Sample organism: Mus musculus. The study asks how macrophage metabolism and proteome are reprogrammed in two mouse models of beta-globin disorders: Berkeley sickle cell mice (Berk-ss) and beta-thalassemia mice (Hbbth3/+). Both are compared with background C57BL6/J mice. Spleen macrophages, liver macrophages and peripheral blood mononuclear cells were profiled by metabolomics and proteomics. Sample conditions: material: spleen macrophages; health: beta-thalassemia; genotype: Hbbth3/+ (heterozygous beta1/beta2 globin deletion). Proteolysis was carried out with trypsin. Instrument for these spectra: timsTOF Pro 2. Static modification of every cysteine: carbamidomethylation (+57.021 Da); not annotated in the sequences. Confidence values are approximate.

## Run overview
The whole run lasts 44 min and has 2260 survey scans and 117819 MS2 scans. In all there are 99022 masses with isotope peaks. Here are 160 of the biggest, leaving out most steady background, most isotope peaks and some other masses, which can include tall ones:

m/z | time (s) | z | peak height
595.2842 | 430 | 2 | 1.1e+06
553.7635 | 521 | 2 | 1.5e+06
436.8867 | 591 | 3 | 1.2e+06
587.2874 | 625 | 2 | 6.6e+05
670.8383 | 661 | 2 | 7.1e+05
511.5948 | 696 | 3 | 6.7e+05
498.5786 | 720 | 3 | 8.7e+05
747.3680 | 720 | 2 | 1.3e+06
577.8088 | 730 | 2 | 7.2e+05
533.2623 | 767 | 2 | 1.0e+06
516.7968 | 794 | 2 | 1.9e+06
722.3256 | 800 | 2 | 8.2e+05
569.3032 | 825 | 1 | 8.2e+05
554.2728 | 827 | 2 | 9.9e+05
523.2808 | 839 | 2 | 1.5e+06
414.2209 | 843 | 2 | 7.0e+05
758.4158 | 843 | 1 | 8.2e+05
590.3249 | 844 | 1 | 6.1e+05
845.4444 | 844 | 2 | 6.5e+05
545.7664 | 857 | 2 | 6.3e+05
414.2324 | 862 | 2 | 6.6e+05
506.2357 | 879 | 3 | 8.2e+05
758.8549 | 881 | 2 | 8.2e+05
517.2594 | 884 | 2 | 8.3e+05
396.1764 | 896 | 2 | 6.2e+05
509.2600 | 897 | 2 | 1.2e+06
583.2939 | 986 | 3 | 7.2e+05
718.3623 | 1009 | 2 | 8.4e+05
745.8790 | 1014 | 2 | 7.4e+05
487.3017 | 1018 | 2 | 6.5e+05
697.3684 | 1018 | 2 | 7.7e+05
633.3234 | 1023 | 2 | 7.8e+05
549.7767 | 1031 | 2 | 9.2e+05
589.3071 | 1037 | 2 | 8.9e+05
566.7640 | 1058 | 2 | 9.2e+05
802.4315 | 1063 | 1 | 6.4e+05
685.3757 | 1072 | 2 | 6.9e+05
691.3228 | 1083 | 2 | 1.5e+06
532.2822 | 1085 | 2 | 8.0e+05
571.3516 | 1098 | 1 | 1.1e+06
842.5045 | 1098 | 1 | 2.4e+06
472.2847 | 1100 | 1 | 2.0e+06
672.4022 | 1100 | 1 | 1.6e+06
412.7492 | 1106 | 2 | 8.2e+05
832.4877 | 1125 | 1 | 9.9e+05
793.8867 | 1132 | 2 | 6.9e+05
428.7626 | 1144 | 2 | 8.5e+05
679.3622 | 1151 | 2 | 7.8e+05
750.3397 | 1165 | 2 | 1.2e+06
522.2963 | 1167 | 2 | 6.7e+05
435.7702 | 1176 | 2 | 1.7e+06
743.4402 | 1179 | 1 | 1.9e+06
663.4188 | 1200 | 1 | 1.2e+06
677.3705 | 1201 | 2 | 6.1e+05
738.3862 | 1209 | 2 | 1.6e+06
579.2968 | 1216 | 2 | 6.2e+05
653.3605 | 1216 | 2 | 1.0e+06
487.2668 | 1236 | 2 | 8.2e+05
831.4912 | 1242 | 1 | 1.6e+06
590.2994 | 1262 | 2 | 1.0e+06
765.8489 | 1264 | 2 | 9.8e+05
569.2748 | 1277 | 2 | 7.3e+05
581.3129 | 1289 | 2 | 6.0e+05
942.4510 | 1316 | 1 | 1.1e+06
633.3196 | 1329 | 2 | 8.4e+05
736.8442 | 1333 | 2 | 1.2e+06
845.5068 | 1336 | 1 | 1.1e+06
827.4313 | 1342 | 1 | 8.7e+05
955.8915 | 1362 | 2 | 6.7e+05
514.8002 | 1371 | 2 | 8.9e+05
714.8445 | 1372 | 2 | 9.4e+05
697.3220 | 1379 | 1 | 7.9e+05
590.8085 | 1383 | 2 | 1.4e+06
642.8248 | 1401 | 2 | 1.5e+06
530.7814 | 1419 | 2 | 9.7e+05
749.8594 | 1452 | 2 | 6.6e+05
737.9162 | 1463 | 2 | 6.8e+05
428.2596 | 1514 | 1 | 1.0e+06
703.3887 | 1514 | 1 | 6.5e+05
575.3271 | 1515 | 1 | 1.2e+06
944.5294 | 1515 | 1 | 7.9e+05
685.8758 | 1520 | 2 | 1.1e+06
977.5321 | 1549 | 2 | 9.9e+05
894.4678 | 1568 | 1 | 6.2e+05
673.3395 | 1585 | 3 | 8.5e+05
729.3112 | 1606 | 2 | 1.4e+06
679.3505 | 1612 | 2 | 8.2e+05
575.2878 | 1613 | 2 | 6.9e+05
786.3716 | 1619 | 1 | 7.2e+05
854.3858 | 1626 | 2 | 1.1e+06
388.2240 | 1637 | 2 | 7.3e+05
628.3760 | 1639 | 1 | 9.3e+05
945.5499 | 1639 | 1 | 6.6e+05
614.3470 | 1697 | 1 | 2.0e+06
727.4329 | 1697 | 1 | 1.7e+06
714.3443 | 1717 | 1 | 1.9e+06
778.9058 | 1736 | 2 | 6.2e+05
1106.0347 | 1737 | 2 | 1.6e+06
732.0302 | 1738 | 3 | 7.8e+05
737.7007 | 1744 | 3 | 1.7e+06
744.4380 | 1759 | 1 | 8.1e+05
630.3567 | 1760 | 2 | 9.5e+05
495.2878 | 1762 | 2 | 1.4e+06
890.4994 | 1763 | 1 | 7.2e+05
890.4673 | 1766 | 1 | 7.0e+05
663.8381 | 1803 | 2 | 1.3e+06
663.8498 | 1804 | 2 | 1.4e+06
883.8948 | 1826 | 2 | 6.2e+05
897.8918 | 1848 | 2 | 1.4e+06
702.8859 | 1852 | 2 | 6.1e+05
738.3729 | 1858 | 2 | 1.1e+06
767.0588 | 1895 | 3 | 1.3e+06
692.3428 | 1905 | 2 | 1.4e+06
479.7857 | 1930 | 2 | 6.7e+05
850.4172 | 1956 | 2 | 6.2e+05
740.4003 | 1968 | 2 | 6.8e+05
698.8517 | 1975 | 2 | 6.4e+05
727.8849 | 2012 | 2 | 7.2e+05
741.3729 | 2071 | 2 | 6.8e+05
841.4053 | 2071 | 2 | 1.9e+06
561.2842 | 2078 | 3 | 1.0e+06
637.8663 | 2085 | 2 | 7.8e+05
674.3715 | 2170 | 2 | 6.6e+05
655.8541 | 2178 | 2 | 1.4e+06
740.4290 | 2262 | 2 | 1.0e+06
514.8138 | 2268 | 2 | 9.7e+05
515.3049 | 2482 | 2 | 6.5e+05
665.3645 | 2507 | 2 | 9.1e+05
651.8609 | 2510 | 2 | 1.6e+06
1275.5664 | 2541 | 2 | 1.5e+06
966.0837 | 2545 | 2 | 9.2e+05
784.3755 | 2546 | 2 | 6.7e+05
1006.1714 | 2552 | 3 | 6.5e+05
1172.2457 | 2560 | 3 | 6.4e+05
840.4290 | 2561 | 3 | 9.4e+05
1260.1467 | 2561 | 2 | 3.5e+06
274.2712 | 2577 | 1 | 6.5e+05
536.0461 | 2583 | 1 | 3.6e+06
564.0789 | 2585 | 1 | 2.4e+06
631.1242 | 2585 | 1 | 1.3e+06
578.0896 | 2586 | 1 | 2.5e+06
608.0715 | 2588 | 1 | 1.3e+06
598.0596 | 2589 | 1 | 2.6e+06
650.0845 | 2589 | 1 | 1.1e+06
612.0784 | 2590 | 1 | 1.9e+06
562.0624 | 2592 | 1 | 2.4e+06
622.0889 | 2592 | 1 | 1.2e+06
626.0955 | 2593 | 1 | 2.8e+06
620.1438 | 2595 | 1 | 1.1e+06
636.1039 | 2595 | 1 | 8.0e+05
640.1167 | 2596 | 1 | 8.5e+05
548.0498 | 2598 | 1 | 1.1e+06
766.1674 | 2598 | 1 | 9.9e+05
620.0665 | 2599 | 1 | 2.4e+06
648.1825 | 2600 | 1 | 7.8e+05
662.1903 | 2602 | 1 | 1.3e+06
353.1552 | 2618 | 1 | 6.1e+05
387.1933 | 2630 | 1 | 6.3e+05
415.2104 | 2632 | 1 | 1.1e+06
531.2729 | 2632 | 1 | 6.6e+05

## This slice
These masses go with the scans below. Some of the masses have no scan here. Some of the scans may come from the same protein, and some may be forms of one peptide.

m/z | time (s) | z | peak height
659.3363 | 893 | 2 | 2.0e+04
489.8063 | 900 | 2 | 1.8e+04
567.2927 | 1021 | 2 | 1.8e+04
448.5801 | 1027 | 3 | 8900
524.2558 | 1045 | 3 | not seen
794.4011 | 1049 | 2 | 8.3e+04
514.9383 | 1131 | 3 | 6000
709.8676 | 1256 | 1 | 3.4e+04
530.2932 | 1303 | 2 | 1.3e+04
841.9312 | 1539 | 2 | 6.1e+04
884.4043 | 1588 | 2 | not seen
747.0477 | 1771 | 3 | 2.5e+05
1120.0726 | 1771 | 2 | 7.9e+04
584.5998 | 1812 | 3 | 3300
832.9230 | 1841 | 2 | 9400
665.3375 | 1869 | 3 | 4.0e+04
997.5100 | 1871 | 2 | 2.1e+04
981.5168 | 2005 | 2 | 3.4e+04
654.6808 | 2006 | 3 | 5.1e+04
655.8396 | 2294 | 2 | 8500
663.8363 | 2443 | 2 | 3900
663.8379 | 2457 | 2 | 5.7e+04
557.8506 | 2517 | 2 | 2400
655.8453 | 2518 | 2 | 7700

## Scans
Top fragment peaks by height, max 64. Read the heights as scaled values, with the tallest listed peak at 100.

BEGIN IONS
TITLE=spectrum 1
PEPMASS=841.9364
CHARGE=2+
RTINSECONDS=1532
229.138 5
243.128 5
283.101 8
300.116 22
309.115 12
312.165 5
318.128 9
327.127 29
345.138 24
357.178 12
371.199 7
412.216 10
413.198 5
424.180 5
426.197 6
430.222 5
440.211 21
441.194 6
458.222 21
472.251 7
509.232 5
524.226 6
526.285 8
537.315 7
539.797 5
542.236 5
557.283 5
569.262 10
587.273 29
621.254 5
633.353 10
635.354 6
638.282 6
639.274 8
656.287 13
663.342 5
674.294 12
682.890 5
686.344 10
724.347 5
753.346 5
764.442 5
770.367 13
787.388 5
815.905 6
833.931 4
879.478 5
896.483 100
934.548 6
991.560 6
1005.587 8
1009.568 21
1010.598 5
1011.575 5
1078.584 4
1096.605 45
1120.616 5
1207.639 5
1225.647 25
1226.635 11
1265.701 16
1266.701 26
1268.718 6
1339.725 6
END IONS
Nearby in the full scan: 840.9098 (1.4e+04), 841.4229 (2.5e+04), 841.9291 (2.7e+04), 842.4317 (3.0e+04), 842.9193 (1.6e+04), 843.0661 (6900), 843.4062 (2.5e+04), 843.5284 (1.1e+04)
Marked peaks: 371.20 -> y3 +HSK, 472.25 -> y4 +T, 686.34 -> y6 +VD, 896.48 -> y8 +PL, 1009.57 -> y9 +L, 1225.65 -> y11 +ES, 345.14 -> b3 +ETN, 458.22 -> b4 +L, 587.27 -> b5 +E, 674.29 -> b6 +S, 787.39 -> b7 +L, 1096.61 -> b10 +PLV, 991.56 -> y9-H2O, 539.80 -> y10-H2O 2+, 1207.64 -> y11-H2O, 327.13 -> b3-H2O, 440.21 -> b4-H2O, 441.19 -> b4-NH3, 569.26 -> b5-H2O, 656.29 -> b6-H2O, 770.37 -> b7-NH3, 1078.58 -> b10-H2O, 357.18 -> int NLE, 526.29 -> int PLVDT, 663.34 -> int PLVDTH
Leading candidate: ETNLESLPLVDTHSK
Reliability: 99%
Lower-ranked matches: none
Protein: Vimentin (Vim, P20152)

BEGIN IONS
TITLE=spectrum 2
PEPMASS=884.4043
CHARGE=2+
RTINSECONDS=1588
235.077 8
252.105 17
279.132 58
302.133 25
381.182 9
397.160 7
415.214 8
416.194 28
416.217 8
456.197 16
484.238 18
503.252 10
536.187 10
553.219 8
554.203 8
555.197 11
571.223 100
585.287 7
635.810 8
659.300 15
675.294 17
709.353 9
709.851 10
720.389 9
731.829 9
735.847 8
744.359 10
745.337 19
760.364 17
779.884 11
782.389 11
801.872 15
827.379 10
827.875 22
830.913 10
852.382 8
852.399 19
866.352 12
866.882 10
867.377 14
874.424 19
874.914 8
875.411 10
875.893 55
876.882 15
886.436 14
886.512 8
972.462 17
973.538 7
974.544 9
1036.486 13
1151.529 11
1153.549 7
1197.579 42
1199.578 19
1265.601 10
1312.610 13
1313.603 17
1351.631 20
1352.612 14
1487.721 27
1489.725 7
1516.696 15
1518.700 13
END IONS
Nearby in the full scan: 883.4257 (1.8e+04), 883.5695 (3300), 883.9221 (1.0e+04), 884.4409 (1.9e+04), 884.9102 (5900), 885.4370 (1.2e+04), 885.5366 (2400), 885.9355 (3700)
Marked peaks: 279.13 -> y2 +IM[Oxidation], 416.19 -> y3 +H, 675.29 -> y5 +CV, 972.46 -> y8 +SPL, 1197.58 -> y10 +PQ, 1312.61 -> y11 +D, 1516.70 -> y13 +GF, 827.38 -> y14 2+ +H, 252.11 -> b2 +NH, 456.20 -> b4 +GF, 571.22 -> b5 +D, 1352.61 -> b12, 745.34 -> b13 2+ +H, 801.87 -> b14 2+ +I, 553.22 -> b5-H2O, 554.20 -> b5-NH3, 866.35 -> b8-NH3, 852.40 -> p-CH4SO 2+, 875.41 -> p-H2O 2+, 875.89 -> p-NH3 2+, 720.39 -> int PLCVHI, 1313.60 -> y11 iso1
Leading candidate: NHGFDPQSPLCVHIM[Oxidation]
Reliability: 99%
Lower-ranked matches: none
Protein: Protein CREG1 (Creg1, O88668)

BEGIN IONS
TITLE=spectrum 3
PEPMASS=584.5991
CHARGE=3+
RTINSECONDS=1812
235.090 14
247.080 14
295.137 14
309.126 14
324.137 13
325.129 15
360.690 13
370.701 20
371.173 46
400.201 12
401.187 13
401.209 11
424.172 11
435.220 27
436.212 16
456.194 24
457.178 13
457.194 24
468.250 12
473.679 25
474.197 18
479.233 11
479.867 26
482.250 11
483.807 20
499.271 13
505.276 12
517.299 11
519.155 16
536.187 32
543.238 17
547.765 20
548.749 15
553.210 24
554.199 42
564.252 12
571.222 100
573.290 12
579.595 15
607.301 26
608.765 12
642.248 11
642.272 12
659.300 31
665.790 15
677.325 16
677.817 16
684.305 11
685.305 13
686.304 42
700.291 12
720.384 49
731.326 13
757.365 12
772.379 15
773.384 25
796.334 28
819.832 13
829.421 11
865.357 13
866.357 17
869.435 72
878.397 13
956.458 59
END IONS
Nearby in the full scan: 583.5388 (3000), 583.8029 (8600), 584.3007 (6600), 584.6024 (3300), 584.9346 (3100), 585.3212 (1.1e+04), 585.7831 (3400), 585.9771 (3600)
Relative to scan 2, this peptide measures about 16.02 Da lighter. Recurring here: that scan's b4 and b5. Moved by the same mass: scan 2's y8 to 956.46.
Marked peaks: 400.20 -> y3 +HIM, 499.27 -> y4 +V, 659.30 -> y5 +C, 772.38 -> y6 +L, 869.44 -> y7 +P, 435.22 -> y7 2+, 956.46 -> y8 +S, 309.13 -> b3 +NHG, 456.19 -> b4 +F, 571.22 -> b5 +D, 796.33 -> b7 +PQ, 553.21 -> b5-H2O, 554.20 -> b5-NH3, 865.36 -> b8-H2O, 866.36 -> b8-NH3, 371.17 -> int PLC, 457.18 -> int HGFD, 607.30 -> int PLCVH, 720.38 -> int PLCVHI
Leading candidate: NHGFDPQSPLCVHIM
Reliability: 99%
Lower-ranked matches: none
Protein: Protein CREG1 (Creg1, O88668)

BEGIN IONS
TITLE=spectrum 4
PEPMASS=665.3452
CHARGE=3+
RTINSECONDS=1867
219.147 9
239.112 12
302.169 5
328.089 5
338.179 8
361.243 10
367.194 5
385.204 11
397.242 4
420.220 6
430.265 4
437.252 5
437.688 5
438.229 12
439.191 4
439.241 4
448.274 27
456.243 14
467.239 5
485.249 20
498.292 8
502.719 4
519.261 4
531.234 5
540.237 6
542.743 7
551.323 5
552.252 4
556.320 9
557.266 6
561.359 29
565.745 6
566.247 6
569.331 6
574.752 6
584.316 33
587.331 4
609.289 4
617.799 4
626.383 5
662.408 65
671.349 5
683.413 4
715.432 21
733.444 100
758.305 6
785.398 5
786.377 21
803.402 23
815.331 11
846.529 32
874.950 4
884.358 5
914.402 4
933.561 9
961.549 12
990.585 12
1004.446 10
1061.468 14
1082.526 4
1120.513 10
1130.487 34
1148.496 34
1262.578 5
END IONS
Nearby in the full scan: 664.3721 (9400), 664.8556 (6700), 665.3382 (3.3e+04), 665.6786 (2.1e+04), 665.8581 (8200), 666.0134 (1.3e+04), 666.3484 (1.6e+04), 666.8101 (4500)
Marked peaks: 361.24 -> y3 +TIK, 448.27 -> y4 +S, 561.36 -> y5 +I, 662.41 -> y6 +T, 733.44 -> y7 +A, 846.53 -> y8 +L, 933.56 -> y9 +S, 990.59 -> y10 +G, 485.25 -> b4, 584.32 -> b5 +V, 671.35 -> b6 +S, 786.38 -> b7 +D, 1004.45 -> b8 +W[Dioxidation], 502.72 -> b8 2+, 1061.47 -> b9 +G, 531.23 -> b9 2+, 1148.50 -> b10 +S, 574.75 -> b10 2+, 430.27 -> y4-H2O, 715.43 -> y7-H2O, 467.24 -> b4-H2O, 1130.49 -> b10-H2O, 565.75 -> b10-H2O 2+, 219.15 -> a2, 556.32 -> a5, 239.11 -> int TH, 302.17 -> int TIS, 338.18 -> int VTH, 437.25 -> int VTHV, 439.19 -> int HVSD, 566.25 -> b10-H2O 2+ iso1
Leading candidate: FVTHVSDW[Dioxidation]GSLATISTIK
Reliability: 90%
Lower-ranked matches: none
Protein: Protein CREG1 (Creg1, O88668)

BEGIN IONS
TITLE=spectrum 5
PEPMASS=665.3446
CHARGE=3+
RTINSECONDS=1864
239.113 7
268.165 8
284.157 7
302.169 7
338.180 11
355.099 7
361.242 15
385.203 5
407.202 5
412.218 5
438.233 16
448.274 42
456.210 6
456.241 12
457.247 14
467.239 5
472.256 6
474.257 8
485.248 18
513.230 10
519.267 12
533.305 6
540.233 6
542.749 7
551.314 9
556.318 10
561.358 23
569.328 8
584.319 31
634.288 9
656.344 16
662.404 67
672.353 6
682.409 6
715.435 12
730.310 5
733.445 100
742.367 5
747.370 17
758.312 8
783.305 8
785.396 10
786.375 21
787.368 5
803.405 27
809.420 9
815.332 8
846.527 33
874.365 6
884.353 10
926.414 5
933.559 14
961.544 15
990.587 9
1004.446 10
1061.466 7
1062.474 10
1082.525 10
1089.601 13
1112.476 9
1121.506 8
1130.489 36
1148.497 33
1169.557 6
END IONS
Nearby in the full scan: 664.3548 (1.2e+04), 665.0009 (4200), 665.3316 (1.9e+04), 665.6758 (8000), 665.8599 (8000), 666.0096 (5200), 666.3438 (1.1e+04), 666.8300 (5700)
Same precursor as scan 4 and at about the same time. Shared peaks include scan 4's y3, y4, y5, y6, y7, y8, y9 and y10.
Marked peaks: 361.24 -> y3 +TIK, 448.27 -> y4 +S, 561.36 -> y5 +I, 662.40 -> y6 +T, 733.45 -> y7 +A, 846.53 -> y8 +L, 933.56 -> y9 +S, 990.59 -> y10 +G, 485.25 -> b4, 584.32 -> b5 +V, 786.38 -> b7 +SD, 1004.45 -> b8 +W[Dioxidation], 1061.47 -> b9 +G, 1148.50 -> b10 +S, 715.44 -> y7-H2O, 467.24 -> b4-H2O, 1130.49 -> b10-H2O, 239.11 -> int TH, 302.17 -> int TIS, 338.18 -> int VTH
Leading candidate: FVTHVSDW[Dioxidation]GSLATISTIK
Reliability: 90%
Lower-ranked matches: none
Protein: Protein CREG1 (Creg1, O88668)

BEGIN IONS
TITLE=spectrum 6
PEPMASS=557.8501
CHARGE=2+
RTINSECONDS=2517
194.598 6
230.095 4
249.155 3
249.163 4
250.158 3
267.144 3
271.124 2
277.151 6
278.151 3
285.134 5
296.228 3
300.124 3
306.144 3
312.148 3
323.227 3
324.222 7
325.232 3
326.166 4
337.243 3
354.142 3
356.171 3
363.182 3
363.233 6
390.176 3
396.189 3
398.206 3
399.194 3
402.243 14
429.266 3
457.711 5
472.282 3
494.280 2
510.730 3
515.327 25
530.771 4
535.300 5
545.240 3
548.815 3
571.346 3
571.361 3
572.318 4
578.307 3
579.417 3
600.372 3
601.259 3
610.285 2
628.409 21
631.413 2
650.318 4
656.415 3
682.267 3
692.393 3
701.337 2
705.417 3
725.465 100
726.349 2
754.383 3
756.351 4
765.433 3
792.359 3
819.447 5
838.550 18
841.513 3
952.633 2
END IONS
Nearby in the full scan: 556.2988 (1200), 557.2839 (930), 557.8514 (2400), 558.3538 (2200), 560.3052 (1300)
Marked peaks: 402.24 -> y4, 515.33 -> y5 +I, 628.41 -> y6 +L, 725.47 -> y7 +P, 363.23 -> y7 2+, 838.55 -> y8 +L, 277.15 -> b2 +YL, 600.37 -> b5 +LPL, 249.16 -> a2
Leading candidate: YLLPLILGGR
Reliability: 99%
Lower-ranked matches: none
Protein: Peroxisomal membrane protein PEX14 (Pex14, Q9R0A0)

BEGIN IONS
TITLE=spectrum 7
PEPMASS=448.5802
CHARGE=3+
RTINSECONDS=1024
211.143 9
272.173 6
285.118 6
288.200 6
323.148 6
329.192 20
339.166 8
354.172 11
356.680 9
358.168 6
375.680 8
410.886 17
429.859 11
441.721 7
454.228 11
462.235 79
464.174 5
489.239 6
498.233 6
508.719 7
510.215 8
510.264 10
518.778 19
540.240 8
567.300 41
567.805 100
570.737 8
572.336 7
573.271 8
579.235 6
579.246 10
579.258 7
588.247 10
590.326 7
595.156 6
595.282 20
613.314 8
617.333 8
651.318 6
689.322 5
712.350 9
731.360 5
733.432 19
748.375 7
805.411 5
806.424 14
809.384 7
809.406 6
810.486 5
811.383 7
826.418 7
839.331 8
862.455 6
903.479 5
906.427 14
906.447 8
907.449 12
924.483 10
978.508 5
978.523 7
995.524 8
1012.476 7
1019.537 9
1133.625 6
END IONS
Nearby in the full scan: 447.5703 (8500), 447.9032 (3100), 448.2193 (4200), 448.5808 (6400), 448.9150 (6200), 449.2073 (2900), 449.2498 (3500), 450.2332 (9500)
Marked peaks: 272.17 -> y2 +PR, 329.19 -> y3 +G, 573.27 -> y5 +ED, 826.42 -> y7 +PR, 462.24 -> y8 2+ +P, 518.78 -> y9 2+ +L, 1133.63 -> y10 +P, 567.30 -> y10 2+, 211.14 -> b2 +LP, 712.35 -> y6-NH3, 809.38 -> y7-NH3, 906.45 -> y8-NH3, 1019.54 -> y9-NH3, 510.26 -> y9-NH3 2+, 595.28 -> int PPRED
Leading candidate: LPPLPPREDGPR
Reliability: 99%
Lower-ranked matches: none
Protein: Protein CREG1 (Creg1, O88668)

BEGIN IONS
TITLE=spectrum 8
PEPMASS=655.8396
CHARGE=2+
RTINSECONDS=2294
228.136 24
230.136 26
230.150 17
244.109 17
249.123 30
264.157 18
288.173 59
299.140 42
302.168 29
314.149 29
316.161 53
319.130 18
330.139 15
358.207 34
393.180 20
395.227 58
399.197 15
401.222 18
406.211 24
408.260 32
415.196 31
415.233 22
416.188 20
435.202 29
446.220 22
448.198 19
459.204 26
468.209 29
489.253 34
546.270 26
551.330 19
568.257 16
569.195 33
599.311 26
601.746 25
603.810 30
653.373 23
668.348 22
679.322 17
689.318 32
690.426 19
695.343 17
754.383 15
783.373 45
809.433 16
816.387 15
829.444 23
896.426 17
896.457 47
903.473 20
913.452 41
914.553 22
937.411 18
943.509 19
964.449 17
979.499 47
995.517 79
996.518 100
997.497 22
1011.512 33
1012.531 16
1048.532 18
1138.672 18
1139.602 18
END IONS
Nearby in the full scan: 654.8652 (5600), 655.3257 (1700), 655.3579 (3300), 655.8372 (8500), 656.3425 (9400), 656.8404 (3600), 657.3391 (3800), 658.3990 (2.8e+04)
Marked peaks: 358.21 -> y4, 668.35 -> y6 +YF, 783.37 -> y7 +D, 896.46 -> y8 +L, 995.52 -> y9 +V, 599.31 -> y10 2+ +W[Oxidation], 316.16 -> b2 +IW[Oxidation], 415.23 -> b3 +V, 489.25 -> y9-H2O 2+, 288.17 -> a2
Leading candidate: IW[Oxidation]VLDYFGGPK
Reliability: 90%
Lower-ranked matches: none
Protein: Protein CREG1 (Creg1, O88668)

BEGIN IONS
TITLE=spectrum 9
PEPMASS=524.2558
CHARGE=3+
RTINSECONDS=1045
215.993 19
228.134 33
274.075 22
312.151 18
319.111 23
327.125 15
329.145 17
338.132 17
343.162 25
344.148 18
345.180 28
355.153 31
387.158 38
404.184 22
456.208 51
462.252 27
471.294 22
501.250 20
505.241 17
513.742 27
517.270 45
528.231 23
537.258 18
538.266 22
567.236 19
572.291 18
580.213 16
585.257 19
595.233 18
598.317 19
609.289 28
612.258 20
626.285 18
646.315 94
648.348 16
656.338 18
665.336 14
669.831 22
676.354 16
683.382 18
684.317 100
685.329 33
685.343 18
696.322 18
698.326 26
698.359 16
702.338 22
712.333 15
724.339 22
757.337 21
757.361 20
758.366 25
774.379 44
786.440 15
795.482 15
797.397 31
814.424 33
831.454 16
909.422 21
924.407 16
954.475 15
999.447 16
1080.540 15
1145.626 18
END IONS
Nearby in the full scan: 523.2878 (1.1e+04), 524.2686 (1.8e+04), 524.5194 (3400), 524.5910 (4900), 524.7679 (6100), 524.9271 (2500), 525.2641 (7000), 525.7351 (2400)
Marked peaks: 404.18 -> y3 +NDR, 517.27 -> y4 +L, 646.32 -> y5 +E, 774.38 -> y6 +Q, 456.21 -> b4, 684.32 -> b6 +VE, 797.40 -> b7 +L, 387.16 -> y3-NH3, 757.34 -> y6-NH3, 537.26 -> b5-H2O, 343.16 -> int LND
Leading candidate: TN[Ammonia-loss]EKVELQELNDR
Reliability: 35%
Lower-ranked matches: none
Protein: Vimentin (Vim, P20152) (or a close relative), if the peptide is right

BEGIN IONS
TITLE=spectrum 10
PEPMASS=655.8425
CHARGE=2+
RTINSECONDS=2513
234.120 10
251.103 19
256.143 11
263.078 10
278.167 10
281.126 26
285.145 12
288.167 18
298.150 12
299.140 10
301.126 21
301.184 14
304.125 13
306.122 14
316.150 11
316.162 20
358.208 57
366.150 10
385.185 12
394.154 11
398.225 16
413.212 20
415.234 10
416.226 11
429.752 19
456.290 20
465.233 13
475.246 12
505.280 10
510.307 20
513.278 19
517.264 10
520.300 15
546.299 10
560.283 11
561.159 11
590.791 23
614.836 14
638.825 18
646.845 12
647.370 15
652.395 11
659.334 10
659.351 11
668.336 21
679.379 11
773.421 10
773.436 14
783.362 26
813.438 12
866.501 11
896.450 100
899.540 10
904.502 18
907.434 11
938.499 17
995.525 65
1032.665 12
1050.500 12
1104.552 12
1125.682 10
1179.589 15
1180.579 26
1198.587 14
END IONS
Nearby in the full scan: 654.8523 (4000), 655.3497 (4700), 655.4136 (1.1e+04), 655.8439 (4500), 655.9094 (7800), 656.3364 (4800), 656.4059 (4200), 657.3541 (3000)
Same precursor as scan 8, but 4 min later. The peaks in common include scan 8's b2, b3, y4, y6, y7, y8 and y9.
Marked peaks: 301.18 -> y3 +GPK, 358.21 -> y4 +G, 505.28 -> y5 +F, 668.34 -> y6 +Y, 783.36 -> y7 +D, 896.45 -> y8 +L, 995.53 -> y9 +V, 316.16 -> b2 +IW[Oxidation], 415.23 -> b3 +V, 1179.59 -> y10-H2O, 1180.58 -> y10-NH3, 590.79 -> y10-NH3 2+, 298.15 -> b2-H2O, 510.31 -> b4-H2O, 288.17 -> a2, 646.85 -> p-H2O 2+
Leading candidate: IW[Oxidation]VLDYFGGPK
Reliability: 75%
Lower-ranked matches: none
Protein: Protein CREG1 (Creg1, O88668), if the peptide is right

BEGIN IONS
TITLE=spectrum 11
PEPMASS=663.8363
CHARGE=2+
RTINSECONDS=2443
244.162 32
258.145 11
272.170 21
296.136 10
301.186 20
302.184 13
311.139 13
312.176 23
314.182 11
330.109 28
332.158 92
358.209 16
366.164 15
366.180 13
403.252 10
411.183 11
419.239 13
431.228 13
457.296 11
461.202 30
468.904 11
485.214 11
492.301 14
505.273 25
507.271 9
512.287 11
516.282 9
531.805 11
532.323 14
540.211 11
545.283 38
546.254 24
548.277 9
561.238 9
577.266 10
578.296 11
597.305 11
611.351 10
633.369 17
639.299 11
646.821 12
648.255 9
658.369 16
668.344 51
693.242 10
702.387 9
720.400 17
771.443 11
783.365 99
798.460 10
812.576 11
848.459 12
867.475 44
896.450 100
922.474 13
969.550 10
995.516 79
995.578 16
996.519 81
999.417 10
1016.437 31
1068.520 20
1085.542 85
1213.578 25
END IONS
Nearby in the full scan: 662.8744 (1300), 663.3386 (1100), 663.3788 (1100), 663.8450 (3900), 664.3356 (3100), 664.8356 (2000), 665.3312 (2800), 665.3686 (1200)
Relative to scan 8, this peptide measures about 15.99 Da heavier. Shared peaks include that scan's y4, y6, y7, y8 and y9. Moved by the same mass: that scan's b2 to 332.16, b3 to 431.23.
Marked peaks: 244.16 -> y2 +PK, 301.19 -> y3 +G, 358.21 -> y4 +G, 505.27 -> y5 +F, 668.34 -> y6 +Y, 783.37 -> y7 +D, 896.45 -> y8 +L, 995.52 -> y9 +V, 1213.58 -> y10 +W[Dioxidation], 332.16 -> b2 +IW[Dioxidation], 431.23 -> b3 +V, 546.25 -> int W[Dioxidation]VLD, 996.52 -> y9 iso1
Leading candidate: IW[Dioxidation]VLDYFGGPK
Reliability: 90%
Lower-ranked matches: none
Protein: Protein CREG1 (Creg1, O88668)

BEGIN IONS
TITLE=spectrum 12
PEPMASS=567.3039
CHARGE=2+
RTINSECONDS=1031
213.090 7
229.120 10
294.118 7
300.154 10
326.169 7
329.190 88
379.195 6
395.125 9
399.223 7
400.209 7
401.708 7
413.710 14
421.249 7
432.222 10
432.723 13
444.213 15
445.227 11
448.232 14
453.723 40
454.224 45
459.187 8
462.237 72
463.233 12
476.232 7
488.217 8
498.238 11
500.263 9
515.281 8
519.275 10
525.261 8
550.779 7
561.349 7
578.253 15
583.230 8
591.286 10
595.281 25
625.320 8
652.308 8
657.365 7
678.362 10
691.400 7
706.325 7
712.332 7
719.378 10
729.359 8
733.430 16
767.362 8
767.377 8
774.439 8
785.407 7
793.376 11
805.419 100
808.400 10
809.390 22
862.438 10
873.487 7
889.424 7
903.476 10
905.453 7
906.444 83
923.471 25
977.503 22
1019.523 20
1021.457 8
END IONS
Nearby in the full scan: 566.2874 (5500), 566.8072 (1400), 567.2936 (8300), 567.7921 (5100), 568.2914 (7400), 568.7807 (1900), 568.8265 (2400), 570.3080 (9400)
Relative to scan 7, the neutral mass is about 210.13 Da lighter. Recurring here: scan 7's y3 and y8 2+. Moved by the same mass, divided by the ion's charge: that scan's y9 2+ to 413.71 (y7 2+ here).
Marked peaks: 329.19 -> y3 +GPR, 444.21 -> y4 +D, 729.36 -> y6 +RE, 413.71 -> y7 2+ +P, 923.47 -> y8 +P, 462.24 -> y8 2+, 561.35 -> b5, 805.42 -> b7 +ED, 862.44 -> b8 +G, 712.33 -> y6-NH3, 808.40 -> y7-H2O, 809.39 -> y7-NH3, 905.45 -> y8-H2O, 906.44 -> y8-NH3, 453.72 -> y8-NH3 2+, 1019.52 -> y9-NH3, 595.28 -> int PPRED, 454.22 -> y8-NH3 2+ iso1
Leading candidate: PLPPREDGPR
Reliability: 99%
Lower-ranked matches: none
Protein: Protein CREG1 (Creg1, O88668)

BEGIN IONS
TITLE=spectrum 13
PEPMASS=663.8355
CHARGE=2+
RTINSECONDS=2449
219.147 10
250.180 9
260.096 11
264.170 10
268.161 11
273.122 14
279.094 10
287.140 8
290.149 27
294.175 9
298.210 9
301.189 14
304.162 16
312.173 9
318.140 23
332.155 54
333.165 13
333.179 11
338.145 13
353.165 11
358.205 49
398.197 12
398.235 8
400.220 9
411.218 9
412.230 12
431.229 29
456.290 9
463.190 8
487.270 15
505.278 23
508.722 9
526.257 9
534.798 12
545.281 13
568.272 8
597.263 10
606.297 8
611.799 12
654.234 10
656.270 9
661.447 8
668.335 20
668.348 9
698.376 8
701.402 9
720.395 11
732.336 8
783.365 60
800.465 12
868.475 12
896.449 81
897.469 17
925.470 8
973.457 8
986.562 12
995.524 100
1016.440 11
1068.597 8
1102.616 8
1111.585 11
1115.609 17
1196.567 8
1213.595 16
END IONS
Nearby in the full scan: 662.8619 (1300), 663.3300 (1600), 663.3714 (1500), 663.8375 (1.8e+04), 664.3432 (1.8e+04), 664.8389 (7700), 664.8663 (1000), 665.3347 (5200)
Same precursor as scan 11 and at about the same time. The peaks in common include that scan's y3, y4, y5, y6, y7, y8, y9 and y10.
Marked peaks: 301.19 -> y3 +GPK, 358.21 -> y4 +G, 505.28 -> y5 +F, 668.34 -> y6 +Y, 783.37 -> y7 +D, 896.45 -> y8 +L, 995.52 -> y9 +V, 1213.60 -> y10 +W[Dioxidation], 332.16 -> b2 +IW[Dioxidation], 431.23 -> b3 +V, 1196.57 -> y10-NH3, 304.16 -> a2
Leading candidate: IW[Dioxidation]VLDYFGGPK
Reliability: 90%
Lower-ranked matches: none
Protein: Protein CREG1 (Creg1, O88668)

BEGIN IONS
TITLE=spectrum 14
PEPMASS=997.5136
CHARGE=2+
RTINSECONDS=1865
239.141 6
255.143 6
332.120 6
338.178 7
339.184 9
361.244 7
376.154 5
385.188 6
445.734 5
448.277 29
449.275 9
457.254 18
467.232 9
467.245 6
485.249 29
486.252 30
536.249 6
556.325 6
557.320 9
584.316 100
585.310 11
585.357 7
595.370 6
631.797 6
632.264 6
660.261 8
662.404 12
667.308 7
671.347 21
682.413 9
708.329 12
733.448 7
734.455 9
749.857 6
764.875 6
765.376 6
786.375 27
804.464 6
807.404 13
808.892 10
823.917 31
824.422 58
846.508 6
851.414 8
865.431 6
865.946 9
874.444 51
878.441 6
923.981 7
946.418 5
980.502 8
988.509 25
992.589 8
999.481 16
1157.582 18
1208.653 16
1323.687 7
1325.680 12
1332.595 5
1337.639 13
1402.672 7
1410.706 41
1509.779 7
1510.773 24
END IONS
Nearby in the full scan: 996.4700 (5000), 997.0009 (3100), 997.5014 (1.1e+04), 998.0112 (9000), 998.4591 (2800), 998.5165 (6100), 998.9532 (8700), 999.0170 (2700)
The same neutral mass as scan 5, in a different charge state and at about the same time. The peaks in common include scan 5's b4, b5, b7, y3, y4, y6 and y7.
Marked peaks: 361.24 -> y3 +TIK, 448.28 -> y4 +S, 662.40 -> y6 +TI, 733.45 -> y7 +A, 1208.65 -> y11, 1323.69 -> y12 +D, 1410.71 -> y13 +S, 1509.78 -> y14 +V, 823.92 -> y15 2+ +H, 874.44 -> y16 2+ +T, 923.98 -> y17 2+ +V, 485.25 -> b4, 584.32 -> b5 +V, 671.35 -> b6 +S, 786.38 -> b7 +D, 865.43 -> y16-H2O 2+, 865.95 -> y16-NH3 2+, 467.25 -> b4-H2O, 708.33 -> b13-H2O 2+, 764.88 -> b14-H2O 2+, 457.25 -> a4, 556.33 -> a5, 988.51 -> p-H2O 2+, 765.38 -> b14-H2O 2+ iso1, 824.42 -> y15 2+ iso1
Leading candidate: FVTHVSDW[Dioxidation]GSLATISTIK
Reliability: 85%
Lower-ranked matches: none
Protein: Protein CREG1 (Creg1, O88668)

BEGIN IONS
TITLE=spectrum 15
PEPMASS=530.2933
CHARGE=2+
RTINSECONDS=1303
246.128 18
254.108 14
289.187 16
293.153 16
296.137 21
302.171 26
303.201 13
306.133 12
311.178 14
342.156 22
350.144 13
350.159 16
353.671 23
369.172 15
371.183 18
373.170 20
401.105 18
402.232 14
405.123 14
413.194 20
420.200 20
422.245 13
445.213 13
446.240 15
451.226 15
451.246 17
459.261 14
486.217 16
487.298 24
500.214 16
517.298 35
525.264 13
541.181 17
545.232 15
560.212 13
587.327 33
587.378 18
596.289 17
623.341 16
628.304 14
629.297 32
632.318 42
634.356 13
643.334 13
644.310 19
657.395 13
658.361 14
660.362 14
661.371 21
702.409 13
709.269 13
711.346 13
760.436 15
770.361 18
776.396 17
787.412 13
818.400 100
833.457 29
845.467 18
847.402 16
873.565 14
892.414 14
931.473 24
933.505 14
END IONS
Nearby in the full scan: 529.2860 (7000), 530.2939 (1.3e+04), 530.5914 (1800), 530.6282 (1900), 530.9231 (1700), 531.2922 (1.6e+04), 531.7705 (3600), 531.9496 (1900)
Marked peaks: 289.19 -> y3 +AAK, 517.30 -> y5 +DL, 632.32 -> y6 +D, 818.40 -> y7 +W
Leading candidate: IKWDDLAAK
Reliability: 98%
Lower-ranked matches: none
Protein: Ribosomal protein S6 kinase alpha-5 (Rps6ka5, Q8C050)

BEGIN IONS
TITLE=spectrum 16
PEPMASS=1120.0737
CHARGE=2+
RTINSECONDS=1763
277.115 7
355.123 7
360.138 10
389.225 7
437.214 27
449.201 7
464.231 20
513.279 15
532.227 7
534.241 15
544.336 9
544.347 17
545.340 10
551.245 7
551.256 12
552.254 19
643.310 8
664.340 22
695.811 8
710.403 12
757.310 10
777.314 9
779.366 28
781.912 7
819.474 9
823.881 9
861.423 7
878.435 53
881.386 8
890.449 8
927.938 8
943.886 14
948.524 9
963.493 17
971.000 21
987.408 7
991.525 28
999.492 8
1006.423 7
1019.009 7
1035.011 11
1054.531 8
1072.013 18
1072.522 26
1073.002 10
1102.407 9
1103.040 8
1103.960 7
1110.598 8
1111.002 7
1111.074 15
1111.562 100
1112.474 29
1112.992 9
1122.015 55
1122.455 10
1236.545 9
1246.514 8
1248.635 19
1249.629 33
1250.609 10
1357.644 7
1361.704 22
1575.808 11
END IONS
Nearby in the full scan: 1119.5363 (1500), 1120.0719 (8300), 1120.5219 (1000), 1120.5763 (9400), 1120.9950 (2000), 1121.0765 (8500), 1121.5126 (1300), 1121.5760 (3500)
Marked peaks: 819.47 -> y7, 991.53 -> y9 +GD, 1361.70 -> y12 +QEL, 552.25 -> b5, 779.37 -> b7 +IN, 878.44 -> b8 +V, 1248.64 -> b11 +QEL, 1054.53 -> y19-NH3 2+, 534.24 -> b5-H2O, 861.42 -> b8-NH3, 1111.07 -> p-H2O 2+, 1111.56 -> p-NH3 2+
Leading candidate: NKDGHINVQELGDVM[Oxidation]KQLGK
Reliability: 90%
Lower-ranked matches: none
Protein: Calm5 protein (Calm5, B9EI00)

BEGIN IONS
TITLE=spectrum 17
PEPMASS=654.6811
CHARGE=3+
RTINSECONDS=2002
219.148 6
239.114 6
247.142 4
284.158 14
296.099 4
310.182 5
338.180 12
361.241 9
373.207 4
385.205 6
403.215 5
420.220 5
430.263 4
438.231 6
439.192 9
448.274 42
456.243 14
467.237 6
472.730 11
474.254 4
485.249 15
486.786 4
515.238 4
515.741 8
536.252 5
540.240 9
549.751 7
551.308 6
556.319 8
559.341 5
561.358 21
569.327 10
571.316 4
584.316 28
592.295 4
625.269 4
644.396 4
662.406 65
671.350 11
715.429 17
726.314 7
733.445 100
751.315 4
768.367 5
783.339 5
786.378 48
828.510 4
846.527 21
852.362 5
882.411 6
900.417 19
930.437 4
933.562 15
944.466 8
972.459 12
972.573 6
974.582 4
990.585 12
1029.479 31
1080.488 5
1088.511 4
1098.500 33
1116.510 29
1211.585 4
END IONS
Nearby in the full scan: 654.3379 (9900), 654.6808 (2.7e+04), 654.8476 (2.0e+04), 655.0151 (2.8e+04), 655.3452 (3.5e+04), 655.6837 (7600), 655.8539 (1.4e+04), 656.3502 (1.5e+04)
Relative to scan 5, this peptide measures about 31.99 Da lighter. Recurring here: that scan's y3, y4, y5, y6, y7, y8, y9 and y10. Shifted by that mass: that scan's b8 to 972.46, b9 to 1029.48, b10 to 1116.51.
Marked peaks: 361.24 -> y3 +TIK, 448.27 -> y4 +S, 561.36 -> y5 +I, 662.41 -> y6 +T, 733.45 -> y7 +A, 846.53 -> y8 +L, 933.56 -> y9 +S, 990.59 -> y10 +G, 247.14 -> b2 +FV, 485.25 -> b4 +TH, 584.32 -> b5 +V, 671.35 -> b6 +S, 786.38 -> b7 +D, 972.46 -> b8 +W, 1029.48 -> b9 +G, 515.24 -> b9 2+, 1116.51 -> b10 +S, 430.26 -> y4-H2O, 644.40 -> y6-H2O, 715.43 -> y7-H2O, 828.51 -> y8-H2O, 972.57 -> y10-H2O, 486.79 -> y10-H2O 2+, 467.24 -> b4-H2O, 768.37 -> b7-H2O, 1098.50 -> b10-H2O, 549.75 -> b10-H2O 2+, 1211.59 -> b11-H2O, 219.15 -> a2, 556.32 -> a5, 944.47 -> a8, 1088.51 -> a10, 239.11 -> int TH, 338.18 -> int VTH, 373.21 -> int SLAT, 403.22 -> int TIST, 439.19 -> int HVSD
Leading candidate: FVTHVSDWGSLATISTIK
Reliability: 99%
Lower-ranked matches: none
Protein: Protein CREG1 (Creg1, O88668)

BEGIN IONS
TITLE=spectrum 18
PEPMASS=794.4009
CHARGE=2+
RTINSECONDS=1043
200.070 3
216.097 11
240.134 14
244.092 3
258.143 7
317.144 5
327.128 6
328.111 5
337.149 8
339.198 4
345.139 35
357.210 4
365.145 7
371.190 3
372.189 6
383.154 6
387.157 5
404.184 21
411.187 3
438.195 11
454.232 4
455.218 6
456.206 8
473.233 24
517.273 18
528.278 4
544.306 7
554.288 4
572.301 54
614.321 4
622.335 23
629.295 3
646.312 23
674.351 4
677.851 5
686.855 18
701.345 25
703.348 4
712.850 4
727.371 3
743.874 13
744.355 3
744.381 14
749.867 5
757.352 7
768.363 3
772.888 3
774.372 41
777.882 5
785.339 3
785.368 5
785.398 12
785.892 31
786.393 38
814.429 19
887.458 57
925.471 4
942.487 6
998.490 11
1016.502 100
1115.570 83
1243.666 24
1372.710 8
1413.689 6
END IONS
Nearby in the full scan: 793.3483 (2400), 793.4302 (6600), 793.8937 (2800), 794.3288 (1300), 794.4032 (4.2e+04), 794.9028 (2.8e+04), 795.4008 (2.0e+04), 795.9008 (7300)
Marked peaks: 404.18 -> y3 +NDR, 517.27 -> y4 +L, 646.31 -> y5 +E, 774.37 -> y6 +Q, 887.46 -> y7 +L, 1016.50 -> y8 +E, 1115.57 -> y9 +V, 1243.67 -> y10 +K, 622.34 -> y10 2+, 1372.71 -> y11 +E, 686.86 -> y11 2+, 743.87 -> y12 2+ +N, 216.10 -> b2 +TN, 345.14 -> b3 +E, 473.23 -> b4 +K, 572.30 -> b5 +V, 701.35 -> b6 +E, 814.43 -> b7 +L, 942.49 -> b8 +Q, 1413.69 -> b12, 387.16 -> y3-NH3, 629.30 -> y5-NH3, 757.35 -> y6-NH3, 998.49 -> y8-H2O, 677.85 -> y11-H2O 2+, 327.13 -> b3-H2O, 328.11 -> b3-NH3, 455.22 -> b4-H2O, 456.21 -> b4-NH3, 554.29 -> b5-H2O, 925.47 -> b8-NH3, 317.14 -> a3, 544.31 -> a5, 785.40 -> p-H2O 2+, 785.89 -> p-NH3 2+, 240.13 -> int EK-H2O, 244.09 -> int NE, 258.14 -> int EK, 357.21 -> int EKV, 371.19 -> int ELQ, 372.19 -> int NEK, 744.38 -> y12 2+ iso1, 786.39 -> p-NH3 2+ iso1
Leading candidate: TNEKVELQELNDR
Reliability: 99%
Lower-ranked matches: none
Protein: Vimentin (Vim, P20152) (or a close relative)

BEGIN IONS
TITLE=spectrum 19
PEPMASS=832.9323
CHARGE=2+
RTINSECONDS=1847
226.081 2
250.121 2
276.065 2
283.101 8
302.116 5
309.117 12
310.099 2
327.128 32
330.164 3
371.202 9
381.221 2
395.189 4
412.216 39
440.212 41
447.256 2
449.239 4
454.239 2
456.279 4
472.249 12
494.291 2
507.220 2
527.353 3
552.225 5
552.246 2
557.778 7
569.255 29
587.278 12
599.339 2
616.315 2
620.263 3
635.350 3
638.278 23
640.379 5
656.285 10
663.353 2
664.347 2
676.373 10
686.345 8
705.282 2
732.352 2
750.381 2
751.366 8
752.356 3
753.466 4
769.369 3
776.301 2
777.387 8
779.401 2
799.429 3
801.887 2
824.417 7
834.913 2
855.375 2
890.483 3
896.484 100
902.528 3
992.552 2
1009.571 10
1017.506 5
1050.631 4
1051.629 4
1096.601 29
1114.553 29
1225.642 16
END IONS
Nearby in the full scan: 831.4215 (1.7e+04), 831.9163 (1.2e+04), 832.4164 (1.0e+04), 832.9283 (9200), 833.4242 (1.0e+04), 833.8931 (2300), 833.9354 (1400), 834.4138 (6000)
Against scan 1, the neutral mass is about 18.01 Da lighter. The peaks in common include that scan's y3, y4, y6, y8, y9 and y11. Shifted by that mass: that scan's b3 to 327.13, b4 to 440.21, b5 to 569.26, b6 to 656.29, b7 to 769.37.
Marked peaks: 371.20 -> y3 +HSK, 472.25 -> y4 +T, 587.28 -> y5 +D, 686.35 -> y6 +V, 799.43 -> y7 +L, 896.48 -> y8 +P, 1009.57 -> y9 +L, 1096.60 -> y10 +S, 1225.64 -> y11 +E, 327.13 -> b3 +[Glu->pyro-Glu]-ETN, 440.21 -> b4 +L, 569.26 -> b5 +E, 656.29 -> b6 +S, 769.37 -> b7 +L, 454.24 -> y4-H2O, 992.55 -> y9-NH3, 309.12 -> b3-H2O, 310.10 -> b3-NH3, 552.23 -> b5-NH3, 638.28 -> b6-H2O, 751.37 -> b7-H2O, 412.22 -> a4, 824.42 -> p-NH3 2+, 330.16 -> int LES
Leading candidate: [Glu->pyro-Glu]-ETNLESLPLVDTHSK
Reliability: 75%
Lower-ranked matches: none
Protein: Vimentin (Vim, P20152), if the peptide is right

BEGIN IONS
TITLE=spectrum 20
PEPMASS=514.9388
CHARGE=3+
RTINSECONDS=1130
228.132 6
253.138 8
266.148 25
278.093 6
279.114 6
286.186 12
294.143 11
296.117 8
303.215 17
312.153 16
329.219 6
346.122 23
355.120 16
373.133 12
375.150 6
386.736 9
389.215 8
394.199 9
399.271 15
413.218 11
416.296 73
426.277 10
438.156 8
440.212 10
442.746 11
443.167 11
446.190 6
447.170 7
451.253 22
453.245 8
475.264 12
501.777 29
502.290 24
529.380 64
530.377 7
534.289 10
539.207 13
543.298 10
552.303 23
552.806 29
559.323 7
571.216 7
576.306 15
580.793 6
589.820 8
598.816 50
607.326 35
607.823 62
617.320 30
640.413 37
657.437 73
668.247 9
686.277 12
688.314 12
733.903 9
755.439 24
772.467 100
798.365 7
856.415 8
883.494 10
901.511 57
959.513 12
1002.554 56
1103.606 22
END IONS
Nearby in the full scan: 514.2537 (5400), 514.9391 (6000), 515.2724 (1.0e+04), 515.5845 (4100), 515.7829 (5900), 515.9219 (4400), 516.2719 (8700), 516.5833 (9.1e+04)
Marked peaks: 416.30 -> y3 +KLR, 772.47 -> y6 +QVE, 386.74 -> y6 2+, 901.51 -> y7 +E, 451.25 -> y7 2+, 399.27 -> y3-NH3, 755.44 -> y6-NH3, 883.49 -> y7-H2O, 442.75 -> y7-NH3 2+
Leading candidate: GGDGQINEQVEKLR
Reliability: 30%
Lower-ranked matches: none
Protein: Peroxisomal membrane protein PEX14 (Pex14, Q9R0A0), if the peptide is right

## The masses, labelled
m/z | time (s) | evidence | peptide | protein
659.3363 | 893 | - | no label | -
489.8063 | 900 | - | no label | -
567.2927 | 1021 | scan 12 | PLPPREDGPR | Creg1
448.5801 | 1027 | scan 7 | LPPLPPREDGPR | Creg1
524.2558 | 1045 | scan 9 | TN[Ammonia-loss]EKVELQELNDR (only a guess) | Vim (or a close relative), if the peptide is right
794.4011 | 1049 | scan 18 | TNEKVELQELNDR | Vim (or a close relative)
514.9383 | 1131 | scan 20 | GGDGQINEQVEKLR (only a guess) | Pex14, if the peptide is right
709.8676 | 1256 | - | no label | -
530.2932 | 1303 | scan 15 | IKWDDLAAK | Rps6ka5
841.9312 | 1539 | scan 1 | ETNLESLPLVDTHSK | Vim
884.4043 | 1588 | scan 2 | NHGFDPQSPLCVHIM[Oxidation] | Creg1
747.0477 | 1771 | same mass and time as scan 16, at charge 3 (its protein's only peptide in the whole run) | NKDGHINVQELGDVM[Oxidation]KQLGK | Calm5 (rests on one peptide)
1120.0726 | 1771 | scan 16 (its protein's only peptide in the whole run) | NKDGHINVQELGDVM[Oxidation]KQLGK | Calm5 (rests on one peptide)
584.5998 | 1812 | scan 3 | NHGFDPQSPLCVHIM | Creg1
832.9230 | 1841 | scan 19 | [Glu->pyro-Glu]-ETNLESLPLVDTHSK (uncertain) | Vim, if the peptide is right
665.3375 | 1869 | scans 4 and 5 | FVTHVSDW[Dioxidation]GSLATISTIK | Creg1
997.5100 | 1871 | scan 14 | FVTHVSDW[Dioxidation]GSLATISTIK | Creg1
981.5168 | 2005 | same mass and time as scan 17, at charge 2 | FVTHVSDWGSLATISTIK | Creg1
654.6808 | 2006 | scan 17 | FVTHVSDWGSLATISTIK | Creg1
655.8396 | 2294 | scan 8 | IW[Oxidation]VLDYFGGPK | Creg1
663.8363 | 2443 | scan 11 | IW[Dioxidation]VLDYFGGPK | Creg1
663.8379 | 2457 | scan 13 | IW[Dioxidation]VLDYFGGPK | Creg1
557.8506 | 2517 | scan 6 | YLLPLILGGR | Pex14
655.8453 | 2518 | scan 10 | IW[Oxidation]VLDYFGGPK (uncertain) | Creg1, if the peptide is right

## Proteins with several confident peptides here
- Scans 1 and 18: 2 peptides of Vimentin (Vim, P20152). These scans cover residues 101-113 and 425-439 of its 466 residues. 1 of the peptides could also come from a close relative. Scans 9 and 19 may belong here too.
- Scans 2, 3, 4, 5, 7, 8, 11, 12, 13, 14 and 17: 5 peptides of Protein CREG1 (Creg1, O88668). These scans cover residues 46-57, 61-78, 137-151 and 197-207 of its 220 residues. Scan 10 may belong here too.